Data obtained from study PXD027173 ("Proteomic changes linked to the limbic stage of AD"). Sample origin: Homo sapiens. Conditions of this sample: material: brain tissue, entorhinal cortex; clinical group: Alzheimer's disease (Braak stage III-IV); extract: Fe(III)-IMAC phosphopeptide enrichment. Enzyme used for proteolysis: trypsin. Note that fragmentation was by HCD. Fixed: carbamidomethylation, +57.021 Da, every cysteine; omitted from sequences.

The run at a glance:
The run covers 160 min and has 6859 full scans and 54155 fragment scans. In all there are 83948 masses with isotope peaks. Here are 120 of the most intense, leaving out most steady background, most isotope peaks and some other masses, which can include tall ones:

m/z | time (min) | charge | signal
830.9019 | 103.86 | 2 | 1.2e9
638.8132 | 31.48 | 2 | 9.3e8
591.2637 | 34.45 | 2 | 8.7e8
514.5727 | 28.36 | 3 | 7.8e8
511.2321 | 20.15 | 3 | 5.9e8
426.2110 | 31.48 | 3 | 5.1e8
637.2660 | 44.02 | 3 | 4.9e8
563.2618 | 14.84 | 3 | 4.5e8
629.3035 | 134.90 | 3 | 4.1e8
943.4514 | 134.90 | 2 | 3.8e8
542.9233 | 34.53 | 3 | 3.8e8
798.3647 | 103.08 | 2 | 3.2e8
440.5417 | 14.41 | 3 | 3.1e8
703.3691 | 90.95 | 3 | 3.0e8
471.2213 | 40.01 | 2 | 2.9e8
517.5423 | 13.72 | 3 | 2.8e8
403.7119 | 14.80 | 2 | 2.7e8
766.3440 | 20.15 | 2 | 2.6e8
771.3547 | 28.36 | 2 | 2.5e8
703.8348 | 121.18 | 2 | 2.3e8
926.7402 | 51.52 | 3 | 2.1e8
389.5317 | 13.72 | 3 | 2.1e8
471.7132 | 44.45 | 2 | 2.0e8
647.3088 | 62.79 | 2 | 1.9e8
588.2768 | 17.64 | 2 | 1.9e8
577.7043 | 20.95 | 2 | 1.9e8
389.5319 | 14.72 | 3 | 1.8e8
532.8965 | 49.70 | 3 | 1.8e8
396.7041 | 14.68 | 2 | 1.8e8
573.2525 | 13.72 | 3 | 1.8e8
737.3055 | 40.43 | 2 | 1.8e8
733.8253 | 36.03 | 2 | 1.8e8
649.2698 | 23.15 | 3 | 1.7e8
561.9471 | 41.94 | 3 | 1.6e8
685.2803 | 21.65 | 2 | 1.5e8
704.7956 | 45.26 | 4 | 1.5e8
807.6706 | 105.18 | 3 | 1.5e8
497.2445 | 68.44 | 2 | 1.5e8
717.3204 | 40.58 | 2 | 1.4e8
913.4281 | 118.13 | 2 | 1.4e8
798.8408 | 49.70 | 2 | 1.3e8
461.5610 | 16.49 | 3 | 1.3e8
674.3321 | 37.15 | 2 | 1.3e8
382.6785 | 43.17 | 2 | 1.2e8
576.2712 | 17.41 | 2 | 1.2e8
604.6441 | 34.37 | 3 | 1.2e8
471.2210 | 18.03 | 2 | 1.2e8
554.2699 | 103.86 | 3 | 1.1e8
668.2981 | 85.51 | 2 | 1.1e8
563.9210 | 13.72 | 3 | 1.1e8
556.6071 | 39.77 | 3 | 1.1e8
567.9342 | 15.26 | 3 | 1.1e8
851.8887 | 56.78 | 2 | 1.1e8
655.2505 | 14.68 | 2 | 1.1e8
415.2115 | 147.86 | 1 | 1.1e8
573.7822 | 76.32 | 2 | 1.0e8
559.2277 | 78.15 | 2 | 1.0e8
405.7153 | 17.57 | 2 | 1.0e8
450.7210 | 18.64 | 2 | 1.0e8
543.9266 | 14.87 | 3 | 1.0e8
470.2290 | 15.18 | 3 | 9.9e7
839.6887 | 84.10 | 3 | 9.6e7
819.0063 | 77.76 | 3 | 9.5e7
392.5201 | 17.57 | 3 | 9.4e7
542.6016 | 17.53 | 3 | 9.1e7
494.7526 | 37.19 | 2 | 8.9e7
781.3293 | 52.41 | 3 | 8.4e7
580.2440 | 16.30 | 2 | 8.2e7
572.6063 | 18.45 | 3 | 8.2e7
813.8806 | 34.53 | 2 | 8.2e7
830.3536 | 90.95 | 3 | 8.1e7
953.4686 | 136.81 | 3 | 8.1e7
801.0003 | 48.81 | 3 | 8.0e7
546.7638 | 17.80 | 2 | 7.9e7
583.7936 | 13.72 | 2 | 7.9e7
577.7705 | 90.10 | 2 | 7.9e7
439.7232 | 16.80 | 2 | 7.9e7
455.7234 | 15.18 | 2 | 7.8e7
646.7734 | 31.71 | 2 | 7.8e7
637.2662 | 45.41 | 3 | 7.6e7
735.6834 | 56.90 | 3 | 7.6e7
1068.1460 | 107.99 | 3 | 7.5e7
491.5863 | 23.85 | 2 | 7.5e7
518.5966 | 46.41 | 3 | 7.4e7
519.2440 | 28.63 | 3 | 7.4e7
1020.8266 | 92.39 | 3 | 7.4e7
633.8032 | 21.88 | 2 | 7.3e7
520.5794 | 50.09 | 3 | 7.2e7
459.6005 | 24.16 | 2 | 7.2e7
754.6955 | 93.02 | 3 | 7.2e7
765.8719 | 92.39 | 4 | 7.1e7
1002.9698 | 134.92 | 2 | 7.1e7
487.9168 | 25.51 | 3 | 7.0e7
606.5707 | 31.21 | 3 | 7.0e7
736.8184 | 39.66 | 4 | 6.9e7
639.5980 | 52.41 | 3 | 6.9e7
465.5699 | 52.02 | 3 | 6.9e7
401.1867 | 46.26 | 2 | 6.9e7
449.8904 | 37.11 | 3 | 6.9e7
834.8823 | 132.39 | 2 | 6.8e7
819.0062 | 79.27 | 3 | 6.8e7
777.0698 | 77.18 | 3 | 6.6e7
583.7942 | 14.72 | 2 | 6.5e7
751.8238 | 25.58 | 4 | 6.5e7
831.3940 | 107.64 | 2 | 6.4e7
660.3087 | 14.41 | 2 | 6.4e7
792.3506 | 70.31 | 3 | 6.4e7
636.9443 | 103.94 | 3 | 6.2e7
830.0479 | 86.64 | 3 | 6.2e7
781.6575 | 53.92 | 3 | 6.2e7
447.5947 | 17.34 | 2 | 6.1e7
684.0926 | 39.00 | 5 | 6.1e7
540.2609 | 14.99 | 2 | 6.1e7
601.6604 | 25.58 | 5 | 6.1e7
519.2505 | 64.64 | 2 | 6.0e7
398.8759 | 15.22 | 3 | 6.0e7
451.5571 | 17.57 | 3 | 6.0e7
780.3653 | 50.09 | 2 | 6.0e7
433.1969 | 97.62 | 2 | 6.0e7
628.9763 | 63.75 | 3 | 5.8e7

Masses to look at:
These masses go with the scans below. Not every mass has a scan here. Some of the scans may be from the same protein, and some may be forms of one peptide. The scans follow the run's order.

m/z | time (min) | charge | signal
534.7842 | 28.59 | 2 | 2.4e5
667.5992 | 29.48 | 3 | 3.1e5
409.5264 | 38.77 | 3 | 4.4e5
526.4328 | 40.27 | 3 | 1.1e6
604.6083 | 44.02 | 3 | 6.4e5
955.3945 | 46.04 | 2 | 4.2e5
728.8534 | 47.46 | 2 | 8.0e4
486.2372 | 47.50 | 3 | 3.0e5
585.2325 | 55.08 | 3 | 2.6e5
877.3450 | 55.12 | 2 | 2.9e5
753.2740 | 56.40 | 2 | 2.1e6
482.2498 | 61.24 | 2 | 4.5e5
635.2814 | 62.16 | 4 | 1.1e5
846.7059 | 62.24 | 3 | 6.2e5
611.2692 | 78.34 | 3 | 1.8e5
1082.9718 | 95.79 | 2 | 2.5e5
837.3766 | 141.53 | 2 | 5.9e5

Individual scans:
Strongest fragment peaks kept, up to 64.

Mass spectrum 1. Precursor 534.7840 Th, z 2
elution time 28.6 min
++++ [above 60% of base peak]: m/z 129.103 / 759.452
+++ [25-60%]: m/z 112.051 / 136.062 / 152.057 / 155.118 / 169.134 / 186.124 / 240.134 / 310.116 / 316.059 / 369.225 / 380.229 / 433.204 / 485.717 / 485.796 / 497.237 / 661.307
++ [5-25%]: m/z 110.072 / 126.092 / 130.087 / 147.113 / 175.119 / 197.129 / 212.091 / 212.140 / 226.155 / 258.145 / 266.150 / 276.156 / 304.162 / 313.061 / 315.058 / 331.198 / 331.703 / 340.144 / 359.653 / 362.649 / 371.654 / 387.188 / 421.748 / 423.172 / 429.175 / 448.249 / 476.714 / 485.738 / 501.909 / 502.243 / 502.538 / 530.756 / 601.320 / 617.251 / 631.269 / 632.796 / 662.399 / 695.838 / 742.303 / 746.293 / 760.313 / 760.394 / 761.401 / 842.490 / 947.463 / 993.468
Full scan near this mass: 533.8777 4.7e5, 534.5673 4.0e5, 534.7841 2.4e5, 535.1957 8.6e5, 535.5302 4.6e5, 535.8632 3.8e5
Call: KT(+79.97)PPPVPPR (confident)
Peak annotations:
y1	175.12
y3	369.23
y6	662.40
y6(2+)	331.70
y7	759.45
y7(2+)	380.23
b2	310.12
y8-H3PO4	842.49
y8-H3PO4(2+)	421.75
b2-H3PO4	212.14
prec-H3PO4(2+)	485.80

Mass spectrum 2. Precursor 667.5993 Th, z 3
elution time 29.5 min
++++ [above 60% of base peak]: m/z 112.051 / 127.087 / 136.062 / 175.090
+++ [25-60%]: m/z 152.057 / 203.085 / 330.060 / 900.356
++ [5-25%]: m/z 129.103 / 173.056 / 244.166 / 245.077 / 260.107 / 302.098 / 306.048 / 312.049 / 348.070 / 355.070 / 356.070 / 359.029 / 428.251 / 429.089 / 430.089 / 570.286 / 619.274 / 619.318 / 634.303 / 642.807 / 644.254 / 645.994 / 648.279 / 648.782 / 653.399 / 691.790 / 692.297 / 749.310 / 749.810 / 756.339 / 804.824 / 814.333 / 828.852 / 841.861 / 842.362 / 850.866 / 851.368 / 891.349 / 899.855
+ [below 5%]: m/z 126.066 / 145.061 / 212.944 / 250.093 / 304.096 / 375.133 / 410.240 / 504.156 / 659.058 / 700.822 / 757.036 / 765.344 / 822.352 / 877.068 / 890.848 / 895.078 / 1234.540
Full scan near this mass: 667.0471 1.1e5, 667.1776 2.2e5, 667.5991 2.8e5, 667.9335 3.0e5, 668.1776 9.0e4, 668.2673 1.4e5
Call: AMGDEDSGDSDTS(+79.97)PKPSPK (leaning); else AMGDEDSGDS(+79.97)DTSPKPSPK (doubtful); else AMGDEDSGDSDT(+79.97)SPKPSPK (doubtful)
Peak annotations (best match):
y2	244.17
y4	428.25
y6	653.40
y12(2+)	648.28
y13(2+)	691.79
y14(2+)	749.31
y17(2+)	899.86
b2	203.09
b3	260.11
b4	375.13
y1-H2O	129.10
y4-H2O	410.24
y13-H3PO4(2+)	642.81
y15-H2O(2+)	804.82
y16-H3PO4(2+)	822.35
y17-H3PO4(2+)	850.87
y17-H2O(2+)	890.85
y17-NH3(2+)	891.35
a2	175.09
GDE internal	302.10
MGD internal	304.10
y12(2+) 13C	648.78
y13(2+) 13C	692.30
y14(2+) 13C	749.81
y17-H3PO4(2+) 13C	851.37
y17(2+) 13C	900.36

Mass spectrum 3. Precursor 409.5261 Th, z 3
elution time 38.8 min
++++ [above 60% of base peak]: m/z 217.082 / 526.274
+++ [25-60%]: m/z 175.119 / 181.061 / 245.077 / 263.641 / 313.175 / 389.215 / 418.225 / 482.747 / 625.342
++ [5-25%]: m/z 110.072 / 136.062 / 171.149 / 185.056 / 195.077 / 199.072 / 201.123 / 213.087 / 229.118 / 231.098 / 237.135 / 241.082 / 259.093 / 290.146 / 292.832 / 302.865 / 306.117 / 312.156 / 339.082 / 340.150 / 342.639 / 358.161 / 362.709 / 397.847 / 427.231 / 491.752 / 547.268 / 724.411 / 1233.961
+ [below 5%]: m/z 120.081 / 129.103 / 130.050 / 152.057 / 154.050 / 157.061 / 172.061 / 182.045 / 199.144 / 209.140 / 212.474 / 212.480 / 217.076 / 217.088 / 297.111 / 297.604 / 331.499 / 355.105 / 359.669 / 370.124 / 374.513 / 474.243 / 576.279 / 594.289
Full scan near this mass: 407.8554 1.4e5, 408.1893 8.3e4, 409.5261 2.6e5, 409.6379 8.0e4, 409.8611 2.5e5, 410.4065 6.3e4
Call: DEEEVVHVDR (confident)
Peak annotations:
y1	175.12
y2	290.15
y3	389.22
y4	526.27
y4(2+)	263.64
y5	625.34
y5(2+)	313.18
y6	724.41
y6(2+)	362.71
y7(2+)	427.23
y8(2+)	491.75
b2	245.08
y7-H2O(2+)	418.23
y8-H2O(2+)	482.75
y9-H2O(2+)	547.27
a2	217.08
VV-CO internal	171.15
VV internal	199.14
EV-CO internal	201.12
VH-CO internal	209.14
EV internal	229.12
EE-CO internal	231.10
VH internal	237.14
EE-H2O internal	241.08
EE internal	259.09
EEV-H2O internal	340.15
EEV internal	358.16
H immonium	110.07

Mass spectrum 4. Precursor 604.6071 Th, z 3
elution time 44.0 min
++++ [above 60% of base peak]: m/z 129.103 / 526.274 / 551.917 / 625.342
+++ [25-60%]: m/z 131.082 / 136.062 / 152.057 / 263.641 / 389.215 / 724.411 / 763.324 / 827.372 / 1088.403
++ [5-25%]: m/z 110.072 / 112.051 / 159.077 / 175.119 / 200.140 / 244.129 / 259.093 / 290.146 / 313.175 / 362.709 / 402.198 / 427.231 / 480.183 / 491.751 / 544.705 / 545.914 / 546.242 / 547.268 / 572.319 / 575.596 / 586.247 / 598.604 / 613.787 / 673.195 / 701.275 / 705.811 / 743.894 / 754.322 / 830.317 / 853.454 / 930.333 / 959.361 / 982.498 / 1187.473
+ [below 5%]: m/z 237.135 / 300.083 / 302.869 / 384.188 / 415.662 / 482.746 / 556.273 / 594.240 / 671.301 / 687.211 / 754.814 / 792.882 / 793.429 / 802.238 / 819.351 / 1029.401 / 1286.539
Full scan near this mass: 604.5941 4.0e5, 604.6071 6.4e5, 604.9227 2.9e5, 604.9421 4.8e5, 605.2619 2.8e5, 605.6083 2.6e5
Against scan 3, this peptide measures about 585.24 Da heavier. Recurring here: scan 3's y4, y4(2+), y5, y5(2+), y6, y6(2+), y7(2+) and y8(2+). Moved by the same mass: scan 3's b2 to 830.32 (b8 here).
Call: SAKDS(-18.01)DDEEEVVHVDR (fairly confident)
Peak annotations:
y1	175.12
y2	290.15
y3	389.22
y4	526.27
y4(2+)	263.64
y5	625.34
y5(2+)	313.18
y6	724.41
y6(2+)	362.71
y7	853.45
y7(2+)	427.23
y8	982.50
y8(2+)	491.75
y9(2+)	556.27
y10(2+)	613.79
y11(2+)	671.30
y12(2+)	705.81
y13(2+)	763.32
y14(2+)	827.37
y14(3+)	551.92
y15(3+)	575.60
b2	159.08
b4	402.20
b6	586.25
b7	701.28
b8	830.32
b8(2+)	415.66
b9	959.36
b9(2+)	480.18
b10	1088.40
b10(2+)	544.71
b11	1187.47
b11(2+)	594.24
b12	1286.54
b15(2+)	819.35
y8-H2O(2+)	482.75
y9-H2O(2+)	547.27
y13-H2O(2+)	754.32
y13-NH3(2+)	754.81
b4-H2O	384.19
a2	131.08
prec-H2O(3+)	598.60
AK internal	200.14
VH internal	237.14
KD internal	244.13
EE internal	259.09
DS(-18.01)D internal	300.08
H immonium	110.07

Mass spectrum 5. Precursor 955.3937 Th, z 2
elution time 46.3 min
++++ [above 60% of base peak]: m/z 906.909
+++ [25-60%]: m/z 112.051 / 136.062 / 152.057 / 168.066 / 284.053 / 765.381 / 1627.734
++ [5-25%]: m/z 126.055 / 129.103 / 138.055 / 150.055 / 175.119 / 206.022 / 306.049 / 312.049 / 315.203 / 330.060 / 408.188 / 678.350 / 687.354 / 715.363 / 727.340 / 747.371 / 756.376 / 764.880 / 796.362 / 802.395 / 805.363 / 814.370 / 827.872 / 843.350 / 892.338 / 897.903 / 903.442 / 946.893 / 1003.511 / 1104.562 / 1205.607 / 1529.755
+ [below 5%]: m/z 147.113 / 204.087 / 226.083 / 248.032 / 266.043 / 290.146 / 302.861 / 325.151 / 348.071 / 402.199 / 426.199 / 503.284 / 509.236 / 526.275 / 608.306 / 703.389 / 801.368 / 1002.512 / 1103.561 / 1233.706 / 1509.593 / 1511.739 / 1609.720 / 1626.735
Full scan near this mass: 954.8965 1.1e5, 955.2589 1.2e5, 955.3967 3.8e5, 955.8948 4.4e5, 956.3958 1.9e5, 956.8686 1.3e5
Compared with scan 4, this peptide measures about 97.97 Da heavier. The peaks in common include that scan's b4, y1, y2 and y4.
Call: SAKDS(+79.97)DDEEEVVHVDR (leaning); else S(+79.97)AKDSDDEEEVVHVDR (doubtful)
Peak annotations (best match):
y1	175.12
y2	290.15
y4	526.28
b4	402.20
y5-NH3	608.31
prec-NH3(2+)	946.89

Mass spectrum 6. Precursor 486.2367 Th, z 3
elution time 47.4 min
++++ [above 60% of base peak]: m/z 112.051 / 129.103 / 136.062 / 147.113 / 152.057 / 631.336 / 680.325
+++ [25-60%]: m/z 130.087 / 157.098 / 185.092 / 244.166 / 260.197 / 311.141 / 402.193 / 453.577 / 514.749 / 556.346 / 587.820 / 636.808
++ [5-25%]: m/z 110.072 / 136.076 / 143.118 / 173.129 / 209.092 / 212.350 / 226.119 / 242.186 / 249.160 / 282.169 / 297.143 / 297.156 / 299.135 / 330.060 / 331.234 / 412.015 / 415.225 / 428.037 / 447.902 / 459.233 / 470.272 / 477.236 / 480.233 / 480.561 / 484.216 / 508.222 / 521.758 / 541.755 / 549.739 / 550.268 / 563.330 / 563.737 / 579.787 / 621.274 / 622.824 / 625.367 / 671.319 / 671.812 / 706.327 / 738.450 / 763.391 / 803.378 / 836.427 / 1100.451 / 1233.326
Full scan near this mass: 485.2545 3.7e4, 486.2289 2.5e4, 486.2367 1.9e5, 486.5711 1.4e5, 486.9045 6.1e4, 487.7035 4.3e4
Call: PSNANHLS(+79.97)PQALK (confident)
Peak annotations:
y1	147.11
y2	260.20
y3	331.23
y5	556.35
y7	836.43
y10(2+)	579.79
y11(2+)	636.81
y12(2+)	680.33
b2	185.09
b3	299.14
b5	484.22
b6	621.27
b6(2+)	311.14
b10(2+)	563.74
y1-H2O	129.10
y1-NH3	130.09
y2-H2O	242.19
y6-H3PO4	625.37
y7-H3PO4	738.45
y11-H3PO4(2+)	587.82
y12-H3PO4(2+)	631.34
y12-H2O(2+)	671.32
y12-NH3(2+)	671.81
b8-H3PO4	803.38
b8-H3PO4(2+)	402.19
b10-H3PO4(2+)	514.75
b11-H3PO4(2+)	550.27
a2	157.10
prec-H3PO4(3+)	453.58
prec-H2O(3+)	480.23
prec-NH3(3+)	480.56
PQ internal	226.12
PQA internal	297.16
H immonium	110.07

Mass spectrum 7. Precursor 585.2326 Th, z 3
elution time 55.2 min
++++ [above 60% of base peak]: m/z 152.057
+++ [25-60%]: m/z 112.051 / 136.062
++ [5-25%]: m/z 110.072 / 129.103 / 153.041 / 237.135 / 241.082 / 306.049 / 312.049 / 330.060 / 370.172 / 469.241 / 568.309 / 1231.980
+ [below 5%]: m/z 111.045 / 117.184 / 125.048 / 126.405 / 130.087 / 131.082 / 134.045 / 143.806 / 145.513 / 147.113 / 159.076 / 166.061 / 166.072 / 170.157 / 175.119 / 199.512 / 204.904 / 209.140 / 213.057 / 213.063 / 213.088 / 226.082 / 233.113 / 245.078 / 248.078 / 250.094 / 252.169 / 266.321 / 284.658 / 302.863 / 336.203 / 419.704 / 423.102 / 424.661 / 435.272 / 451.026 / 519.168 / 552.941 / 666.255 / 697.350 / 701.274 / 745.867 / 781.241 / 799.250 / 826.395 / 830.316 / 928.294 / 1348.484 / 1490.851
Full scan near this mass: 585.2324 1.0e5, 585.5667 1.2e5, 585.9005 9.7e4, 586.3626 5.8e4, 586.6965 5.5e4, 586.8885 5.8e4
Call: SAKDS(+79.97)DDEEEVVHVD (fairly confident)
Peak annotations:
y1	134.05
y2	233.11
y3	370.17
y4	469.24
y5	568.31
y5(2+)	284.66
y6	697.35
y7	826.40
b2	159.08
b7	799.25
b8	928.29
b7-H3PO4	701.27
b7-H2O	781.24
b8-H3PO4	830.32
a2	131.08
H immonium	110.07

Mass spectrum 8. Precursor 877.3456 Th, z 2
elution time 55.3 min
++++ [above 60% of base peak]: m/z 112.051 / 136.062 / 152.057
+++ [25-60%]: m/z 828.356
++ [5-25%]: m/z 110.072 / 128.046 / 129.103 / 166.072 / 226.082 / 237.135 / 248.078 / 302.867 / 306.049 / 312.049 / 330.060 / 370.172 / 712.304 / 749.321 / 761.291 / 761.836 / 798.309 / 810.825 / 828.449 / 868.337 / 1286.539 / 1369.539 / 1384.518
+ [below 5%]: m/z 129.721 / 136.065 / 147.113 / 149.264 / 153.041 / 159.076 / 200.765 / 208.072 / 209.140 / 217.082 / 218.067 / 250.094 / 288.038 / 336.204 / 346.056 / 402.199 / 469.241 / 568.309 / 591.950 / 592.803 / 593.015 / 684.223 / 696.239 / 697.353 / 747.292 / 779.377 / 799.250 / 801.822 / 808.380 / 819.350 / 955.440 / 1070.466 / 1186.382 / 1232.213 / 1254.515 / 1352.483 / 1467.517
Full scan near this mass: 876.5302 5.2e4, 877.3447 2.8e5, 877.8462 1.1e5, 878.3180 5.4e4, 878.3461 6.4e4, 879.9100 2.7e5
Same neutral mass as scan 7, in a different charge state and at about the same time. Shared peaks include that scan's b2, b7, y3, y4, y5 and y6.
Call: SAKDS(+79.97)DDEEEVVHVD (confident)
Peak annotations:
y3	370.17
y4	469.24
y5	568.31
y6	697.35
y8	955.44
y9	1070.47
y11	1352.48
y12	1467.52
y13(2+)	798.31
b2	159.08
b4	402.20
b6	684.22
b7	799.25
b10	1186.38
b12	1384.52
b13(2+)	761.29
b14(2+)	810.83
y7-H2O	808.38
y11-H3PO4	1254.52
y12-H3PO4	1369.54
y13-H3PO4(2+)	749.32
b12-H3PO4	1286.54
b13-H3PO4(2+)	712.30
b14-H3PO4(2+)	761.84
b14-H2O(2+)	801.82
prec-H3PO4(2+)	828.36
prec-H2O(2+)	868.34
VVH internal	336.20
H immonium	110.07

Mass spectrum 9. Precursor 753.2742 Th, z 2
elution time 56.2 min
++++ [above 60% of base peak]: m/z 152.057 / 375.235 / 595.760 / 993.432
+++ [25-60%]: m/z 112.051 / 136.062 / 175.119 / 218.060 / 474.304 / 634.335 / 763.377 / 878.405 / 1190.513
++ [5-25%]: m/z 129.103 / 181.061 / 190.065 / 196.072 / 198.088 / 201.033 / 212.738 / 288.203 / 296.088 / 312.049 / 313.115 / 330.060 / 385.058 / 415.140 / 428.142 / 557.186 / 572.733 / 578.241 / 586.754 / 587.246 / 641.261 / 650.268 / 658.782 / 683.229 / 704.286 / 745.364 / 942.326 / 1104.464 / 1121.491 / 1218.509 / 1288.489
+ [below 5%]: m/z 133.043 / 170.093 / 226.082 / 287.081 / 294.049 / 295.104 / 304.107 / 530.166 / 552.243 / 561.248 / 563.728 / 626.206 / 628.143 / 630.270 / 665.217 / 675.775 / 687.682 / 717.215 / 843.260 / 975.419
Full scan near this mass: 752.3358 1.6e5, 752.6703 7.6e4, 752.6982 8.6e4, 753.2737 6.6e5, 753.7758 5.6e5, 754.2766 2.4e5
Call: GCS(+79.97)QDDECVSLR (confident)
Peak annotations:
y1	175.12
y2	288.20
y3	375.24
y4	474.30
y5	634.34
y6	763.38
y7	878.41
y8	993.43
y9	1121.49
y9(2+)	561.25
y10	1288.49
b2	218.06
b3	385.06
b5	628.14
y6-H2O	745.36
y8-H2O	975.42
y9-NH3	1104.46
y9-H2O(2+)	552.24
y10-H3PO4	1190.51
y10-H3PO4(2+)	595.76
y11-H3PO4(2+)	675.78
b3-H3PO4	287.08
b4-H3PO4	415.14
b5-H3PO4	530.17
a2	190.07
prec-H3PO4(2+)	704.29
C(cam) immonium	133.04

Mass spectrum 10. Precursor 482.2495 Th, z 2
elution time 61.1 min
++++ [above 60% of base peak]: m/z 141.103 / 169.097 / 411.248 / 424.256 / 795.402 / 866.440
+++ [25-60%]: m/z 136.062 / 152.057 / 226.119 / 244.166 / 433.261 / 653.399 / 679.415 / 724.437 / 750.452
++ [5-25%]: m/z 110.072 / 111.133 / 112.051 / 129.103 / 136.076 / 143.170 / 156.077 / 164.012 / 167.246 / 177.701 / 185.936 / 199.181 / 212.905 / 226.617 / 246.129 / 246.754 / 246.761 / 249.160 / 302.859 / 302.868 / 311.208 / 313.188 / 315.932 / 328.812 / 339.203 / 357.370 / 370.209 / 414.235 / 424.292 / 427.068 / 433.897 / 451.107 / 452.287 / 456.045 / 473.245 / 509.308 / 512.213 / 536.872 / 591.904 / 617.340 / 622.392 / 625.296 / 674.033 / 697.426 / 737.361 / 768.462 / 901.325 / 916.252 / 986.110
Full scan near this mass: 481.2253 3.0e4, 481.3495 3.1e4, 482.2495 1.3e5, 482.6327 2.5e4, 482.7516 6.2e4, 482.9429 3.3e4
Call: PAGLLTS(+79.97)PK (confident)
Peak annotations:
y2	244.17
y4	512.21
y5	625.30
y7	795.40
y8	866.44
b2	169.10
b3	226.12
b4	339.20
b5	452.29
y1-H2O	129.10
y3-H3PO4	313.19
y4-H3PO4	414.24
y7-H3PO4	697.43
y8-H3PO4	768.46
a2	141.10
a4	311.21
a5	424.29
prec-H3PO4(2+)	433.26
prec-H2O(2+)	473.25

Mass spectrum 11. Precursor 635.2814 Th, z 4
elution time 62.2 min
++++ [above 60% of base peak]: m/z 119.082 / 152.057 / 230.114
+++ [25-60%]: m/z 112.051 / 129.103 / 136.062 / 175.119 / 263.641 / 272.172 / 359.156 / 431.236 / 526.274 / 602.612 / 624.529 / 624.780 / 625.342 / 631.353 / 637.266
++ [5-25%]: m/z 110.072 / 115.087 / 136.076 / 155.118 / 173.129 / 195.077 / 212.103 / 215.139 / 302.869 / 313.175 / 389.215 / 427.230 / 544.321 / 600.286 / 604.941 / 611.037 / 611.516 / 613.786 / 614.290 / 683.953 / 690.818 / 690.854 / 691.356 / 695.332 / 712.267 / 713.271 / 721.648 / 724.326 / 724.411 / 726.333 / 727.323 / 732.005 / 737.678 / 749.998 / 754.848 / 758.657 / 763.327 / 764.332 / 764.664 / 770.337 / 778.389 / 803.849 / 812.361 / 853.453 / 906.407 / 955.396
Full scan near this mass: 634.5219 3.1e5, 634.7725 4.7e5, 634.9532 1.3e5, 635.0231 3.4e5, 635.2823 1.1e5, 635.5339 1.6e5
Call: TQELRSAKDS(+79.97)DDEEEVVHVDR with an M+1 precursor (fairly confident)
Peak annotations:
y1	175.12
y3	389.22
y4	526.27
y4(2+)	263.64
y5	625.34
y5(2+)	313.18
y6	724.41
y7	853.45
y7(2+)	427.23
y10(2+)	613.79
y16(2+)	955.40
y16(3+)	637.27
b2	230.11
b3	359.16
b19(3+)	750.00
y13-H3PO4(2+)	763.33
y16-H3PO4(2+)	906.41
b2-H2O	212.10
H immonium	110.07
y10(2+) 13C	614.29

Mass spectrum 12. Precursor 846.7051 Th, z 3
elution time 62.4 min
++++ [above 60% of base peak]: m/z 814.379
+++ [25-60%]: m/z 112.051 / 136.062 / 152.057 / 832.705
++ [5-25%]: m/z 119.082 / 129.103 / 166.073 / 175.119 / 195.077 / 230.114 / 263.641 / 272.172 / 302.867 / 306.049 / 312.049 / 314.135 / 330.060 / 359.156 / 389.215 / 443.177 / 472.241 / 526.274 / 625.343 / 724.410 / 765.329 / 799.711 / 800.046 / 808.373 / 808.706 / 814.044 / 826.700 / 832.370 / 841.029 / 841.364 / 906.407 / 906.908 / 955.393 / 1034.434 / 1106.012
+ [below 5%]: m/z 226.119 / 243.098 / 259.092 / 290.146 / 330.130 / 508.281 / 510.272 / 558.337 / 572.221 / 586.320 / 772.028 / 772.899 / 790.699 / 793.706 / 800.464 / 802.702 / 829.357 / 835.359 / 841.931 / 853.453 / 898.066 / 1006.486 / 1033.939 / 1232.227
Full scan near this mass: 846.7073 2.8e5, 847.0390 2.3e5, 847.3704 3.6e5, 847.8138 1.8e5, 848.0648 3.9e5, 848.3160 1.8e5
Call: TQELRS(+79.97)AKDSDDEEEVVHVDR with an M+1 precursor (tentative); else TQELRSAKDS(+79.97)DDEEEVVHVDR with an M+1 precursor (tentative)
Peak annotations (best match):
y1	175.12
y2	290.15
y3	389.22
y4	526.27
y4(2+)	263.64
y5	625.34
y6	724.41
y7	853.45
y16(2+)	955.39
b2	230.11
b3	359.16
b4	472.24
y16-H3PO4(2+)	906.41
y16-H3PO4(2+) 13C	906.91

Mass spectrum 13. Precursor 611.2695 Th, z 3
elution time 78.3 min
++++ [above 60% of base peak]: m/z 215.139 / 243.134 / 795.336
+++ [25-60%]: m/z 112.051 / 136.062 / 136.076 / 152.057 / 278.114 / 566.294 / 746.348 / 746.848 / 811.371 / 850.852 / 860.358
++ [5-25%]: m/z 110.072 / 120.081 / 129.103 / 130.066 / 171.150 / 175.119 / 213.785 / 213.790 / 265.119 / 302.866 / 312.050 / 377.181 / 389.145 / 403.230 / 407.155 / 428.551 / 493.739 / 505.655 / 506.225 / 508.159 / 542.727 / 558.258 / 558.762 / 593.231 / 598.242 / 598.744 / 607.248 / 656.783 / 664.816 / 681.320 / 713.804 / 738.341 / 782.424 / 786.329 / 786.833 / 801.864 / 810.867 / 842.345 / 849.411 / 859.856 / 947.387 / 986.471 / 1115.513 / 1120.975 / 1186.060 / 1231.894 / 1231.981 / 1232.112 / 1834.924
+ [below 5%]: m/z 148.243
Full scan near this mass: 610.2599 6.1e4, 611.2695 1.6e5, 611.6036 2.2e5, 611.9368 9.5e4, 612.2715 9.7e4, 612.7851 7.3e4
Call: IEYNVEHS(+79.97)VDYVER (confident)
Peak annotations:
y1	175.12
y3	403.23
y4	566.29
y5	681.32
y7	947.39
y8(2+)	542.73
y9(2+)	607.25
y10(2+)	656.78
y11(2+)	713.80
y12(2+)	795.34
y13(2+)	859.86
b2	243.13
y7-H3PO4	849.41
y8-H3PO4	986.47
y8-H3PO4(2+)	493.74
y9-H3PO4	1115.51
y9-H3PO4(2+)	558.26
y9-H2O(2+)	598.24
y11-H3PO4(2+)	664.82
y12-H3PO4(2+)	746.35
y12-H2O(2+)	786.33
y13-H3PO4(2+)	810.87
y13-H2O(2+)	850.85
a2	215.14
YN internal	278.11
YNV internal	377.18
EYN-H2O internal	389.15
EYN internal	407.16
EYNV internal	506.23
H immonium	110.07
Y immonium	136.08
y9-H3PO4(2+) 13C	558.76
y9-H2O(2+) 13C	598.74
y12-H3PO4(2+) 13C	746.85
y13-H3PO4(2+) 13C	811.37
y13(2+) 13C	860.36

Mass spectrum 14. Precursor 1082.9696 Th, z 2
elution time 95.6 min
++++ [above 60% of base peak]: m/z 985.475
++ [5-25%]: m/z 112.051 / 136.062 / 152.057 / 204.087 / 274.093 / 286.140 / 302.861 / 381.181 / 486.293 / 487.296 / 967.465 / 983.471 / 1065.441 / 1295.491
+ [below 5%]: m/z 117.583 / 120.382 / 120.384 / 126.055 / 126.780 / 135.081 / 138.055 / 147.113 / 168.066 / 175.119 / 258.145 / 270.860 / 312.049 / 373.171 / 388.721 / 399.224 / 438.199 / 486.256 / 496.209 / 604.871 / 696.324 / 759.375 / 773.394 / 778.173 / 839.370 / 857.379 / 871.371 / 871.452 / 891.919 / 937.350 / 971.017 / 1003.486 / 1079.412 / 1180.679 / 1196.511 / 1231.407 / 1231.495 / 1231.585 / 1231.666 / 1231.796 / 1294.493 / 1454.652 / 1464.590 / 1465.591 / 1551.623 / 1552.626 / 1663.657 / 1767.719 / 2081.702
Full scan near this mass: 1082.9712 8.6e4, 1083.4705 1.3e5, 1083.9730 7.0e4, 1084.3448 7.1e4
Call: GDIISQSGLSNS(+79.97)TESLDSM(+15.99)K (tentative); else GDIISQSGLS(+79.97)NSTESLDSM(+15.99)K (doubtful); else GDIISQSGLSNST(+79.97)ESLDSM(+15.99)K (doubtful)
Peak annotations (best match):
y1	147.11
y3	381.18
y4	496.21
y6	696.32
y11	1294.49
y13	1464.59
y14	1551.62
b3	286.14
b4	399.22
b5	486.26
b9	871.45
y11-H3PO4	1196.51
b17-NH3	1767.72
a3	258.15
y13 13C	1465.59
y14 13C	1552.63

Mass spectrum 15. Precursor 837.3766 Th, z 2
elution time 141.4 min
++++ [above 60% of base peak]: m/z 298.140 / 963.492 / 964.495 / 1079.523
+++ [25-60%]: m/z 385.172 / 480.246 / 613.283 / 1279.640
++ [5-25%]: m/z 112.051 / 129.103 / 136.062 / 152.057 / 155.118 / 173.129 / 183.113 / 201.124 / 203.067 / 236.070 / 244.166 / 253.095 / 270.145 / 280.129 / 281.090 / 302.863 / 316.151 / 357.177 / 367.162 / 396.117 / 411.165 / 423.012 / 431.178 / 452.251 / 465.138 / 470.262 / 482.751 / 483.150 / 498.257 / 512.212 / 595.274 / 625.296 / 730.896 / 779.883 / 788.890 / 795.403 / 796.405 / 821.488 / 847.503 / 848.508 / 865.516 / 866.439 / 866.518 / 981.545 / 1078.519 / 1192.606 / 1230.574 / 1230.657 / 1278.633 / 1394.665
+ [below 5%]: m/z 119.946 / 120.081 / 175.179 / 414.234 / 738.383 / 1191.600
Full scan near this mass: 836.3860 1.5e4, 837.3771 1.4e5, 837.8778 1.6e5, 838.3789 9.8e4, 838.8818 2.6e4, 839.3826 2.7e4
Relative to scan 10, the neutral mass is about 710.25 Da heavier. Shared peaks include that scan's y2, y4, y5, y7 and y8.
Call: S(+79.97)LDSLDPAGLLTS(+79.97)PK (confident)
Peak annotations:
y2	244.17
y3	411.17
y4	512.21
y5	625.30
y6	738.38
y7	795.40
y8	866.44
y9	963.49
y10	1078.52
y11	1191.60
y12	1278.63
b2	281.09
b3	396.12
b4	483.15
y1-H2O	129.10
y4-H3PO4	414.23
y9-H3PO4	865.52
b2-H3PO4	183.11
b3-H3PO4	298.14
b4-H3PO4	385.17
b4-H2O	465.14
b5-H3PO4	498.26
b6-H3PO4	613.28
a2	253.10
SL-CO internal	173.13
SL internal	201.12
DS internal	203.07
LDS internal	316.15
DSLD internal	431.18
y7 13C	796.41

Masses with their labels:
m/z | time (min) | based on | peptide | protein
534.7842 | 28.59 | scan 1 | KT(+79.97)PPPVPPR | DLGAP1 (or a close relative)
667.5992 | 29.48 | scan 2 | AMGDEDSGDSDTS(+79.97)PKPSPK (site uncertain) | DLGAP1
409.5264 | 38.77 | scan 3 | DEEEVVHVDR | STX1B
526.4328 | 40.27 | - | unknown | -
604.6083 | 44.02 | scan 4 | SAKDS(-18.01)DDEEEVVHVDR | STX1B
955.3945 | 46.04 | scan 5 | SAKDS(+79.97)DDEEEVVHVDR (site uncertain) | STX1B
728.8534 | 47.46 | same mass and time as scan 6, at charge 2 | PSNANHLS(+79.97)PQALK | RUSC2
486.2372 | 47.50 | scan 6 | PSNANHLS(+79.97)PQALK | RUSC2
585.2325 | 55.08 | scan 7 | SAKDS(+79.97)DDEEEVVHVD | STX1B
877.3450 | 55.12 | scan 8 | SAKDS(+79.97)DDEEEVVHVD | STX1B
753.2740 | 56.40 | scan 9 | GCS(+79.97)QDDECVSLR | DLGAP1
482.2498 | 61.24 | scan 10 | PAGLLTS(+79.97)PK | DLGAP1
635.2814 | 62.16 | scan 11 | TQELRSAKDS(+79.97)DDEEEVVHVDR with an M+1 precursor | STX1B
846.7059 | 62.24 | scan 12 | TQELRS(+79.97)AKDSDDEEEVVHVDR with an M+1 precursor (site uncertain) | STX1B
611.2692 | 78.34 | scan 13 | IEYNVEHS(+79.97)VDYVER | STX1B
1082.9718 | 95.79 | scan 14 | GDIISQSGLSNS(+79.97)TESLDSM(+15.99)K (site uncertain) | DLGAP1
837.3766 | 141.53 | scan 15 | S(+79.97)LDSLDPAGLLTS(+79.97)PK | DLGAP1

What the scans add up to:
- Scans 1, 2, 9, 10, 14 and 15: 6 peptides of Disks large-associated protein 1 (DLGAP1, O14490). These scans cover residues 350-368, 419-433, 501-512, 540-548 and 578-597 of its 977 residues. 1 of the peptides could also come from a close relative.
- Scans 3, 4, 5, 7, 8, 11, 12 and 13: 5 peptides of Syntaxin-1B (STX1B, P61266). These scans cover residues 5-25 and 232-245 of its 288 residues.